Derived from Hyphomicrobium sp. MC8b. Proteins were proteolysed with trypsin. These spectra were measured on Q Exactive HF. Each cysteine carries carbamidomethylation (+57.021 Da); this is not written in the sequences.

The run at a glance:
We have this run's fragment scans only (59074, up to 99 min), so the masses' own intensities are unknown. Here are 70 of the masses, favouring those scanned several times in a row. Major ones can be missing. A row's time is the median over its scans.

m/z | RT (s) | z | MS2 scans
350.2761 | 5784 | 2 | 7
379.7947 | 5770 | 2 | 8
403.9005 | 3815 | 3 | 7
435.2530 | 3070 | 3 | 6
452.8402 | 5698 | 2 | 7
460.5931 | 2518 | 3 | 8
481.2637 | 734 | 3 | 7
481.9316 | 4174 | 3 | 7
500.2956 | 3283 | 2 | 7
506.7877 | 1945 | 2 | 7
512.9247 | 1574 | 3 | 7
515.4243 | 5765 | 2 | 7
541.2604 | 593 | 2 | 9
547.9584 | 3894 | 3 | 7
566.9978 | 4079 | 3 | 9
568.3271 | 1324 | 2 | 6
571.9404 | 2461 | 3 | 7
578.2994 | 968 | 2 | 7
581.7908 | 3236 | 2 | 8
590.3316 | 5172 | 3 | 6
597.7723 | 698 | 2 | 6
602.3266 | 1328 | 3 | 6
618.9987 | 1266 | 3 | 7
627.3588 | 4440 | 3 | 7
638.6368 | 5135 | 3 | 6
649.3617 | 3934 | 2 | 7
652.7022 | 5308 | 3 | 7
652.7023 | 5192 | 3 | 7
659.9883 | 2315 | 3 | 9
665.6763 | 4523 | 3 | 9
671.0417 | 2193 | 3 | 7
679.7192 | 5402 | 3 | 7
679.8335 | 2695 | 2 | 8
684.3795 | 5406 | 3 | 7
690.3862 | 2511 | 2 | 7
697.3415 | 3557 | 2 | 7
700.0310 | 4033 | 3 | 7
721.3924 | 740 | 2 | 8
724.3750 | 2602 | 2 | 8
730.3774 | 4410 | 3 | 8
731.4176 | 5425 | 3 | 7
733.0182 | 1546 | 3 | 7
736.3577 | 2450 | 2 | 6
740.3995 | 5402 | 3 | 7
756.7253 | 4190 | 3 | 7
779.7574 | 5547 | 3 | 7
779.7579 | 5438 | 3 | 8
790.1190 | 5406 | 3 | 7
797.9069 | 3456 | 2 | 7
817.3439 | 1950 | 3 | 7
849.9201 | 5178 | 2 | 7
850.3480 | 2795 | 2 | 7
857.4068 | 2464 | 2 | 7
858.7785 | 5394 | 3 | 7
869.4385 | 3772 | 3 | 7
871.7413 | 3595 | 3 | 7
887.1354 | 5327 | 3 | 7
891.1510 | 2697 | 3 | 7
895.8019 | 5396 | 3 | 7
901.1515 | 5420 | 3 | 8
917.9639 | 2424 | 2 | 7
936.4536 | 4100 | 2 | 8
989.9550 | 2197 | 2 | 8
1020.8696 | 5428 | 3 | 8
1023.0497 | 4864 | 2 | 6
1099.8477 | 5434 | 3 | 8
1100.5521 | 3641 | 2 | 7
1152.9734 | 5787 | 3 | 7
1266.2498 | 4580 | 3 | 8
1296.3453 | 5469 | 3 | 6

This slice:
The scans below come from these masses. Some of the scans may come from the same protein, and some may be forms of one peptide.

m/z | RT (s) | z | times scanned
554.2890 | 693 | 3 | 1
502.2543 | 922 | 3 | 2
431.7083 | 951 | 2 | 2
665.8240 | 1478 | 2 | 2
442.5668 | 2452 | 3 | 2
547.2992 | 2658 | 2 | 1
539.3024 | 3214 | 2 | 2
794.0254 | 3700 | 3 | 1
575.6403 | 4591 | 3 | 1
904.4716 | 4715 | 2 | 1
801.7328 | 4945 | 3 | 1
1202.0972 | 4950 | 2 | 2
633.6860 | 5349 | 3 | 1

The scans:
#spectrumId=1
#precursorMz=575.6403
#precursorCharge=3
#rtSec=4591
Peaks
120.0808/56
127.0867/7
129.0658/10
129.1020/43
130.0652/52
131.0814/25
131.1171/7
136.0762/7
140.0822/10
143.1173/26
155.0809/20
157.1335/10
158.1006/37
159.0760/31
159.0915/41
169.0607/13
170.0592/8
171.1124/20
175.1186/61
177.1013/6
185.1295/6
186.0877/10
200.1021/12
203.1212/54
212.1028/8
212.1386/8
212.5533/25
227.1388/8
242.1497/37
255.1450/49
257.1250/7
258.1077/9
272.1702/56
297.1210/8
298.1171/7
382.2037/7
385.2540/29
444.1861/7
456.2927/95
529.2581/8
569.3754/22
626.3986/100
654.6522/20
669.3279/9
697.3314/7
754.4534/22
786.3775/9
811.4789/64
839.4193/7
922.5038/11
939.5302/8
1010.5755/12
Marked peaks: 175.1186 y1, 272.1702 y2, 385.2540 y3, 456.2927 y4, 569.3754 y5, 626.3986 y6, 754.4534 y7, 811.4789 y8, 939.5302 y9, 1010.5755 y10, 159.0760 b2, 529.2581 b5, 786.3775 b7, 255.1450 y2-NH3, 922.5038 y9-NH3, 382.2037 b4-H2O, 697.3314 b6-H2O, 131.0814 a2, 143.1173 internal GL-CO, 157.1335 internal AL-CO, 171.1124 internal GL, 185.1295 internal AL, 186.0877 internal QG, 200.1021 internal AQ, 242.1497 internal LQ, 257.1250 internal AQG, 258.1077 internal QE, 444.1861 internal QEW, 159.0915 Imm-W
Top hit: SALQEWAQGQGLALPR
Estimated probability: 99%
Runners-up: n/a

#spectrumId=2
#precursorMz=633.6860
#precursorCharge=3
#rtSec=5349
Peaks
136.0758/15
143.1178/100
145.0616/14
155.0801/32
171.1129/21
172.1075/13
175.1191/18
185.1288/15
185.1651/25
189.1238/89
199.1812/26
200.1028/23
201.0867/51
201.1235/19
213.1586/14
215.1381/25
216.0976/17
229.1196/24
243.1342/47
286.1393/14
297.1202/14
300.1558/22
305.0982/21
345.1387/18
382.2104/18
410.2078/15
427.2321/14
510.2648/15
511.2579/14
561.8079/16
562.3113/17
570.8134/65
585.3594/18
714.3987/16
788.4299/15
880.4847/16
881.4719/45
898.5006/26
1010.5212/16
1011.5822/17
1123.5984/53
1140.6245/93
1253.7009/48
Marked peaks: 189.1238 y2, 200.1028 b2, 427.2321 b4, 898.5006 b8, 1011.5822 b9, 1140.6245 b10, 570.8134 b10++, 1253.7009 b11, 171.1129 y2-H2O, 300.1558 y3-H2O, 297.1202 b3-NH3, 410.2078 b4-NH3, 510.2648 b5-H2O, 511.2579 b5-NH3, 880.4847 b8-H2O, 881.4719 b8-NH3, 1123.5984 b10-NH3, 561.8079 b10-H2O++, 562.3113 b10-NH3++, 172.1075 a2, 145.0616 internal SG, 201.0867 internal AE, 201.1235 internal IS, 215.1381 internal IT, 216.0976 internal SGA, 243.1342 internal EL, 345.1387 internal SGAE
Top hit: QANITKELIEIISGAEAV
Estimated probability: 90%
Runners-up: n/a

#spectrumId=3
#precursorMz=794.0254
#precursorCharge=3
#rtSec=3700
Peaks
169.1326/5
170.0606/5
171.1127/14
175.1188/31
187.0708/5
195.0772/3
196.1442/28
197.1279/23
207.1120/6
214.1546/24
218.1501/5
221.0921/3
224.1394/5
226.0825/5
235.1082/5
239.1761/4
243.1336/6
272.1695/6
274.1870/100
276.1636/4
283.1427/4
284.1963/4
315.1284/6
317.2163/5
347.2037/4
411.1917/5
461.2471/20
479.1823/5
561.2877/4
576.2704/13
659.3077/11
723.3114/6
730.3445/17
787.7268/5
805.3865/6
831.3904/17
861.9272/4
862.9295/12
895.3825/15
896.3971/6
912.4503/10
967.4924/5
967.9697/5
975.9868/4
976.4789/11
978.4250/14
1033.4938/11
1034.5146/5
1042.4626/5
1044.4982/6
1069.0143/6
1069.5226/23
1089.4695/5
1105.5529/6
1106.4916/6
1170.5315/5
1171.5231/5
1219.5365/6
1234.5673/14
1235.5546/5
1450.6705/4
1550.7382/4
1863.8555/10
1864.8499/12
Marked peaks: 175.1188 y1, 276.1636 y2, 347.2037 y3, 461.2471 y4, 576.2704 y5, 723.3114 y6, 171.1127 b2, 284.1963 b3, 659.3077 y6-CH4SO, 730.3445 y7-CH4SO, 831.3904 y8-CH4SO
Top hit: GLLENSASFYGSQMTAM[Oxidation]DNATR
Estimated probability: 90%
Runners-up: n/a

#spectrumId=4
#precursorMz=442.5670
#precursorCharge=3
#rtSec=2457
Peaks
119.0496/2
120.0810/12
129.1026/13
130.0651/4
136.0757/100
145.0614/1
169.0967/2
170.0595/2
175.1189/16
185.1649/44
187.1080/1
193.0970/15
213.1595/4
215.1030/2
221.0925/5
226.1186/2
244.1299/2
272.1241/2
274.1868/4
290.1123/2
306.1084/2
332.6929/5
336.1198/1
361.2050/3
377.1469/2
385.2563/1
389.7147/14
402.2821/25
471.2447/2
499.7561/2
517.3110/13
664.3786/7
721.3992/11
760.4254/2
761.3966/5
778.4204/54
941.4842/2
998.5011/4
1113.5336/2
Marked peaks: 175.1189 y1, 274.1868 y2, 402.2821 y3, 517.3110 y4, 664.3786 y5, 332.6929 y5++, 721.3992 y6, 361.2050 y6++, 778.4204 y7, 389.7147 y7++, 941.4842 y8, 471.2447 y8++, 998.5011 y9, 499.7561 y9++, 1113.5336 y10, 213.1595 b2, 385.2563 y3-NH3, 761.3966 y7-NH3, 185.1649 a2, 187.1080 internal VD-CO, 193.0970 internal GY-CO, 215.1030 internal VD, 221.0925 internal GY, 244.1299 internal DK, 272.1241 internal VDG, 336.1198 internal DGY, 377.1469 internal GGFD, 120.0810 Imm-F, 136.0757 Imm-Y
Top hit: LVDGYGGFDKVR
Estimated probability: 99%
Runners-up: n/a

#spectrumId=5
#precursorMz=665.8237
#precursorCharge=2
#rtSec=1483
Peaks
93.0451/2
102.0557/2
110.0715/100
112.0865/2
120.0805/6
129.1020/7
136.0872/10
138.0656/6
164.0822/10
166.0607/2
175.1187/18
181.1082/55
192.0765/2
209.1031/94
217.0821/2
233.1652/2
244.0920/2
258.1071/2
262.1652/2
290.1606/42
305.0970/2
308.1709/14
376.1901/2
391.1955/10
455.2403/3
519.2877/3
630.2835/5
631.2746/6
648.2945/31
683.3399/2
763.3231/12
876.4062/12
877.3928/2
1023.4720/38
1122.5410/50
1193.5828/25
Marked peaks: 175.1187 y1, 391.1955 y3, 648.2945 y5, 763.3231 y6, 876.4062 y7, 1023.4720 y8, 1122.5410 y9, 1193.5828 y10, 209.1031 b2, 308.1709 b3, 455.2403 b4, 630.2835 y5-H2O, 290.1606 b3-H2O, 181.1082 a2, 217.0821 internal TD, 244.0920 internal DQ, 258.1071 internal QE, 102.0557 Imm-E, 110.0715 Imm-H, 112.0865 Imm-R-NH3, 120.0805 Imm-F
Top hit: HAVFIDQETDR
Estimated probability: 99%
Runners-up: n/a

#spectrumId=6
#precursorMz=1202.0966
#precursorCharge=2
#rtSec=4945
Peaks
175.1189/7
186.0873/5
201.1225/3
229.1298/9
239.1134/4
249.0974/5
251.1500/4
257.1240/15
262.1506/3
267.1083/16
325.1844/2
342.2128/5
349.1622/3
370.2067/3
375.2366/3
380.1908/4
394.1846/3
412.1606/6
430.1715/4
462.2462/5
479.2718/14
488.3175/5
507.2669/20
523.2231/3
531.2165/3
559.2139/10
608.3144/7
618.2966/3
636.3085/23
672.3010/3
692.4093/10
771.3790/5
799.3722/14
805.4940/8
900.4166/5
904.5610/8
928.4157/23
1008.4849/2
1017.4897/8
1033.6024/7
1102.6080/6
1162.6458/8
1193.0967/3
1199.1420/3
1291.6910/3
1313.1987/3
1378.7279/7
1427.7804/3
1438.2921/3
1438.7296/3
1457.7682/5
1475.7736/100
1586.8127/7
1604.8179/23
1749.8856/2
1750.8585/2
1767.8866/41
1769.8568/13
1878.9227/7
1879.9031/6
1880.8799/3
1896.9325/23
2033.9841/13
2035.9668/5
Marked peaks: 175.1189 y1, 262.1506 y2, 375.2366 y3, 488.3175 y4, 692.4093 y6, 805.4940 y7, 904.5610 y8, 1033.6024 y9, 1193.0967 parent-H2O++
Top hit: GATAIHEYEPGEDEVLGFLLSR
Estimated probability: 90%
Runners-up: n/a

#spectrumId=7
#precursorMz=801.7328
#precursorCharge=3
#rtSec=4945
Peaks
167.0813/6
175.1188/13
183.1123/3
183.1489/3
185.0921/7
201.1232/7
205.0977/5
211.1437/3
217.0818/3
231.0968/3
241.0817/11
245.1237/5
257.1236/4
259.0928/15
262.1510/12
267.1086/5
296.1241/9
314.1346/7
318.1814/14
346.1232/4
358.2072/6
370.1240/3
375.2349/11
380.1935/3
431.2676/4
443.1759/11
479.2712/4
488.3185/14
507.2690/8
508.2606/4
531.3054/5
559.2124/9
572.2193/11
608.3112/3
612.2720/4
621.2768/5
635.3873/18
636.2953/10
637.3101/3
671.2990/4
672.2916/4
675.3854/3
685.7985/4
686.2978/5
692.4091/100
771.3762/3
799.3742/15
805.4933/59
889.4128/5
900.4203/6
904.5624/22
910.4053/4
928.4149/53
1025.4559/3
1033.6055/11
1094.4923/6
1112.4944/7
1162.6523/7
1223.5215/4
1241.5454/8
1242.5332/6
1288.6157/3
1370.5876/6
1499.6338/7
Same neutral mass as scan 6, in a different charge state and at about the same time. Recurring here: scan 6's y1, y2, y3, y4, y6, y7, y8 and y9.
Marked peaks: 175.1188 y1, 262.1510 y2, 375.2349 y3, 488.3185 y4, 635.3873 y5, 692.4091 y6, 805.4933 y7, 904.5624 y8, 1033.6055 y9, 1370.5876 b13, 685.7985 b13++, 1499.6338 b14, 245.1237 y2-NH3, 358.2072 y3-NH3, 675.3854 y6-NH3, 183.1123 internal LS-H2O, 201.1232 internal LS, 205.0977 internal GF, 267.1086 internal HE, 318.1814 internal LGF, 380.1935 internal IHE, 431.2676 internal LGFL, 559.2124 internal HEYE, 686.2978 b13++ isotope
Top hit: GATAIHEYEPGEDEVLGFLLSR
Estimated probability: 65%
Runners-up: GATAIHEYEPGDEEVLGFLLSR 25%
These differ by one swap of neighbours.

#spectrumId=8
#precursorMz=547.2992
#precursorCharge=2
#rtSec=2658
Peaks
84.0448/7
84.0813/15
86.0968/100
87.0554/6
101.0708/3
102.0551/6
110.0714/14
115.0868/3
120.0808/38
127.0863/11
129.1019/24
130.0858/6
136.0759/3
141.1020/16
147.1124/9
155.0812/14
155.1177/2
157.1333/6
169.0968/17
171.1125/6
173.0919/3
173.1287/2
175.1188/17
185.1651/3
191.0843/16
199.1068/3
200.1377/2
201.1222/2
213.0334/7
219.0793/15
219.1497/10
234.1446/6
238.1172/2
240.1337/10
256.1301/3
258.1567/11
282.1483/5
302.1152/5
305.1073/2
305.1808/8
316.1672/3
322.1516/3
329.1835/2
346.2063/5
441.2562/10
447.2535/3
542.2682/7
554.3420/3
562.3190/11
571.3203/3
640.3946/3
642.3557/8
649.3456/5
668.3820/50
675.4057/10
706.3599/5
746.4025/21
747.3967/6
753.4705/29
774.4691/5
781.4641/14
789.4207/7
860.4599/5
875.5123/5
Marked peaks: 147.1124 y1, 234.1446 y2, 305.1808 y3, 562.3190 y6, 675.4057 y7, 774.4691 y8, 875.5123 y9, 219.0793 b2, 789.4207 b8, 860.4599 b9, 129.1019 y1-H2O, 130.0858 y1-NH3, 155.0812 b2-CH4SO, 256.1301 b3-CH4SO, 302.1152 b3-H2O, 191.0843 a2, 329.1835 internal GSLA, 84.0813 Imm-K-NH3, 86.0968 Imm-L/I
Top hit: M[Oxidation]ATVLGSLASK
Estimated probability: 99%
Runners-up: n/a

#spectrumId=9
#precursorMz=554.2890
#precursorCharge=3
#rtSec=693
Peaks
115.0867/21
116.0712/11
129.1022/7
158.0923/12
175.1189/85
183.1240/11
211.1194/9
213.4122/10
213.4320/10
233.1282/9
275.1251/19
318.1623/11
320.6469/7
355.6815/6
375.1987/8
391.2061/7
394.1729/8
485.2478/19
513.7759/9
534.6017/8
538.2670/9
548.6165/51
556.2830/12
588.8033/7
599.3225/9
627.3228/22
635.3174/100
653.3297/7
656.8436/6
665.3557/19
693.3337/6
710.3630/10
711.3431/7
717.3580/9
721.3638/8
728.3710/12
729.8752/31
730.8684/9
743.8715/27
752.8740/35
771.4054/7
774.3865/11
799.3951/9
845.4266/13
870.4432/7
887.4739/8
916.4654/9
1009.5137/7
Marked peaks: 175.1189 y1, 375.1987 y3, 538.2670 y4, 635.3174 y5, 318.1623 y5++, 588.8033 y11++, 653.3297 y12++, 717.3580 y13++, 752.8740 y14++, 485.2478 b4, 556.2830 b5, 627.3228 b6, 728.3710 b7, 799.3951 b8, 870.4432 b9, 513.7759 b10++, 743.8715 b14++, 158.0923 y1-NH3, 774.3865 y6-NH3, 845.4266 y7-NH3, 916.4654 y8-NH3, 211.1194 b2-NH3, 710.3630 b7-H2O, 711.3431 b7-NH3, 355.6815 b7-H2O++, 391.2061 b8-H2O++, 1009.5137 b10-NH3, 599.3225 a6, 771.4054 a8, 548.6165 parent-NH3+++
Top hit: RAQEAATAARPYAER
Estimated probability: 99%
Runners-up: n/a

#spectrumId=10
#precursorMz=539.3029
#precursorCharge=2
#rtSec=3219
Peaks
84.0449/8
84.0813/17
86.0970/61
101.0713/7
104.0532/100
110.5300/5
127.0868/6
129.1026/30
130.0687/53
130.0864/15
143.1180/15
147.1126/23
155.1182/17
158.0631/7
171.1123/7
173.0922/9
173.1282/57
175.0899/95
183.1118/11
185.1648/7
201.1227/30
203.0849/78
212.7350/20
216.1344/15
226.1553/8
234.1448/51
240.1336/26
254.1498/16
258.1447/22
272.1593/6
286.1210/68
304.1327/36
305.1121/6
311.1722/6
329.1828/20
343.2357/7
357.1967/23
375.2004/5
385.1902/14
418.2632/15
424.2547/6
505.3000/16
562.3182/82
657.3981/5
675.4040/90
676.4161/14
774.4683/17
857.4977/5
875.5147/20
Relative to scan 8, this peptide measures about 15.99 Da lighter. Shared peaks include that scan's y1, y2, y6, y7, y8 and y9. Shifted by that mass: scan 8's b2 to 203.0849.
Marked peaks: 147.1126 y1, 234.1448 y2, 418.2632 y4, 505.3000 y5, 562.3182 y6, 675.4040 y7, 774.4683 y8, 875.5147 y9, 203.0849 b2, 304.1327 b3, 129.1026 y1-H2O, 130.0864 y1-NH3, 216.1344 y2-H2O, 657.3981 y7-H2O, 286.1210 b3-H2O, 385.1902 b4-H2O, 175.0899 a2, 143.1180 internal LG-CO, 171.1123 internal LG, 173.0922 internal AT, 173.1282 internal TV-CO, 183.1118 internal TV-H2O, 201.1227 internal TV, 240.1336 internal LGS-H2O, 254.1498 internal ATV-H2O, 258.1447 internal LGS, 272.1593 internal ATV, 329.1828 internal GSLA, 84.0813 Imm-K-NH3, 86.0970 Imm-L/I, 104.0532 Imm-M
Top hit: MATVLGSLASK
Estimated probability: 99%
Runners-up: n/a

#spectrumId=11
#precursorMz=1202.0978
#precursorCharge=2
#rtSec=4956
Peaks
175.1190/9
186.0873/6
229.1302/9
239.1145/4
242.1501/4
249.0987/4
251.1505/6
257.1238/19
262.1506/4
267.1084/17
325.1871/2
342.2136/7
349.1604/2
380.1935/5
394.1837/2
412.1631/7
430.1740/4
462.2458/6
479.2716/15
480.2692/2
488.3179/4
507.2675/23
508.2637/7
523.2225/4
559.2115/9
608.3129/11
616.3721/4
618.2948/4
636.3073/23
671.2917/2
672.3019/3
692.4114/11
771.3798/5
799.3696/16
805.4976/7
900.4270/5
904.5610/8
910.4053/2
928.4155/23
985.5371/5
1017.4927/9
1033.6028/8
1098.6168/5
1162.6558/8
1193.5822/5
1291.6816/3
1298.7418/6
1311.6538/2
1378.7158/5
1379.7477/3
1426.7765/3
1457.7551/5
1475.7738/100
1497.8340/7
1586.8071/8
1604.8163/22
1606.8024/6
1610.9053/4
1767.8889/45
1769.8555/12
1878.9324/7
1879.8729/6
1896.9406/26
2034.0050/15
Marked peaks: 175.1190 y1, 262.1506 y2, 488.3179 y4, 692.4114 y6, 805.4976 y7, 904.5610 y8, 1033.6028 y9, 1162.6558 y10, 1291.6816 y11, 1378.7158 y12, 1475.7738 y13, 1604.8163 y14, 1767.8889 y15, 1896.9406 y16, 2034.0050 y17, 1017.4927 y17++, 507.2675 b6, 636.3073 b7, 799.3696 b8, 928.4155 b9, 1457.7551 y13-H2O, 1586.8071 y14-H2O, 1878.9324 y16-H2O, 1879.8729 y16-NH3, 618.2948 b7-H2O, 910.4053 b9-H2O, 479.2716 a6, 608.3129 a7, 771.3798 a8, 900.4270 a9, 1193.5822 parent-NH3++, 239.1145 internal HE-CO, 242.1501 internal AAV, 249.0987 internal HE-H2O, 267.1084 internal HE, 412.1631 internal HEY-H2O, 430.1740 internal HEY, 559.2115 internal HEYE, 671.2917 internal PSEEEV
Top hit: GAAAVHEYEPSEEEVLGFLLSR
Estimated probability: 99%
Runners-up: n/a

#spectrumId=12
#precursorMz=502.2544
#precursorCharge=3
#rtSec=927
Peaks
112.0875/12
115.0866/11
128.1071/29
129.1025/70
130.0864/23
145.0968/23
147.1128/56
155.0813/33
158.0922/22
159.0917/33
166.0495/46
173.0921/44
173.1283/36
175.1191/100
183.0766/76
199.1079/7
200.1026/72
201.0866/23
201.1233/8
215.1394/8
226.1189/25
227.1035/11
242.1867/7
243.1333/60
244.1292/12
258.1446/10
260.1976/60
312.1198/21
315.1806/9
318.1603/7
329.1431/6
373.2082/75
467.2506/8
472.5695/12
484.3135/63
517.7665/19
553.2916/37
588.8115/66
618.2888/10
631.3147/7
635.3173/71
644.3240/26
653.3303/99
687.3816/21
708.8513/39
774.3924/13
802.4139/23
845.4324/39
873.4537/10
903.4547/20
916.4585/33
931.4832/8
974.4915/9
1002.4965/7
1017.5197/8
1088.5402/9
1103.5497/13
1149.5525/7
Compared with scan 9, the neutral mass is about 156.10 Da lighter. Recurring here: scan 9's y1, y5, y5++, y11++ and y12++. Moved by the same mass: scan 9's b4 to 329.1431 (b3 here).
Marked peaks: 175.1191 y1, 635.3173 y5, 318.1603 y5++, 467.2506 y8++, 517.7665 y9++, 553.2916 y10++, 588.8115 y11++, 653.3303 y12++, 200.1026 b2, 329.1431 b3, 158.0922 y1-NH3, 618.2888 y5-NH3, 774.3924 y6-NH3, 845.4324 y7-NH3, 916.4585 y8-NH3, 1017.5197 y9-NH3, 1088.5402 y10-NH3, 644.3240 y12-H2O++, 708.8513 y13-NH3++, 183.0766 b2-NH3, 312.1198 b3-NH3, 145.0968 internal AT-CO, 155.0813 internal AT-H2O, 173.0921 internal AT, 201.0866 internal EA, 226.1189 internal AAT-H2O, 244.1292 internal AAT, 112.0875 Imm-R-NH3
Top hit: AQEAATAARPYAER
Estimated probability: 99%
Runners-up: n/a

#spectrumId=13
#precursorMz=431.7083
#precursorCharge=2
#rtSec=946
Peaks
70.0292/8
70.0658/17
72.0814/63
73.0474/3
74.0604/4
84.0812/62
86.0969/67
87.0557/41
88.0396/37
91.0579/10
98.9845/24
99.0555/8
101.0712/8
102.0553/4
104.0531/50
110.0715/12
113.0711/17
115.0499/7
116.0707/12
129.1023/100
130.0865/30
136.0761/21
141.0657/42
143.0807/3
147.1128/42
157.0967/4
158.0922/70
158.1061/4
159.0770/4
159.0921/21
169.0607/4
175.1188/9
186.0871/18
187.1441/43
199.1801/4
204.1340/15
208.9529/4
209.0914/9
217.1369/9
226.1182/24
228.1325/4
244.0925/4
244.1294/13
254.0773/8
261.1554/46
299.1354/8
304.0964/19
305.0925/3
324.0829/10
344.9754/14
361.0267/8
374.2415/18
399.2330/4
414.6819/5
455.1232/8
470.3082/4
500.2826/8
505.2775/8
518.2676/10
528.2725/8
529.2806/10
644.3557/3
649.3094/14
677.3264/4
Marked peaks: 147.1128 y1, 261.1554 y2, 374.2415 y3, 505.2775 y4, 677.3264 y6, 186.0871 b2, 129.1023 y1-H2O, 130.0865 y1-NH3, 244.1294 y2-NH3, 169.0607 b2-NH3, 87.0557 a1, 158.0922 a2, 244.0925 internal AGD, 304.0964 internal GDM, 84.0812 Imm-K-NH3, 86.0969 Imm-L/I, 88.0396 Imm-D, 104.0531 Imm-M
Top hit: NAGDMINK
Estimated probability: 98%
Runners-up: n/a

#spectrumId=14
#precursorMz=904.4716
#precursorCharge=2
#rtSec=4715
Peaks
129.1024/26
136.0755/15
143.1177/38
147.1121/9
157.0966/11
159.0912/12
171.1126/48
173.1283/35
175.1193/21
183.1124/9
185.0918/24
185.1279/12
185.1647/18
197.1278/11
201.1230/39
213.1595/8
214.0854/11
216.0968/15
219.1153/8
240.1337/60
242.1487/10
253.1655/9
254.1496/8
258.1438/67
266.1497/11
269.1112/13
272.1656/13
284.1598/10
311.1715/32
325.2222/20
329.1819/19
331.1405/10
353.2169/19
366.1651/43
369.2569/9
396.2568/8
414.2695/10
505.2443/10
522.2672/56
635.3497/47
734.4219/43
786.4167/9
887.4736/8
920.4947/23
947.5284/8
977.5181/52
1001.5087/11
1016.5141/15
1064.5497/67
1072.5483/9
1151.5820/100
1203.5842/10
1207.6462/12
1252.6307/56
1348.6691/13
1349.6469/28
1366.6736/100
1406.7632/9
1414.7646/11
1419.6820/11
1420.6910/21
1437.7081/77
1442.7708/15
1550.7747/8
Marked peaks: none made
Top hit: no confident match

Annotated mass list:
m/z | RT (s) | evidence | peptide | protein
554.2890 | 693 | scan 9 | RAQEAATAARPYAER | atpG
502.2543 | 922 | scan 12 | AQEAATAARPYAER | atpG
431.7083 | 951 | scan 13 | NAGDMINK | atpG
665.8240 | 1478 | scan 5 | HAVFIDQETDR | -
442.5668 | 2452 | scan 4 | LVDGYGGFDKVR | -
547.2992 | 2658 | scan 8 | M[Oxidation]ATVLGSLASK | a variant or close relative of atpG
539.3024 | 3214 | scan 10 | MATVLGSLASK | a variant or close relative of atpG
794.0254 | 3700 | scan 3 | GLLENSASFYGSQMTAM[Oxidation]DNATR | atpG
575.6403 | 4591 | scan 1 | SALQEWAQGQGLALPR | rnc
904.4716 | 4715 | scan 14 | unassigned | -
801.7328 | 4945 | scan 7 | GATAIHEYEPGEDEVLGFLLSR (uncertain) | a variant or close relative of atpG, if the peptide is right
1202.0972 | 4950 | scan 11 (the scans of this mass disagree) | GAAAVHEYEPSEEEVLGFLLSR | atpG
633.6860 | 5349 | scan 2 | QANITKELIEIISGAEAV | atpG

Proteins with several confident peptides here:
- Scans 2, 3, 6, 8, 9, 10, 11, 12 and 13: 8 peptides of ATP synthase gamma chain (atpG, A0A1I7NTF7, Hyphomicrobium facile) or of its close relatives. Scan 7 may belong here too.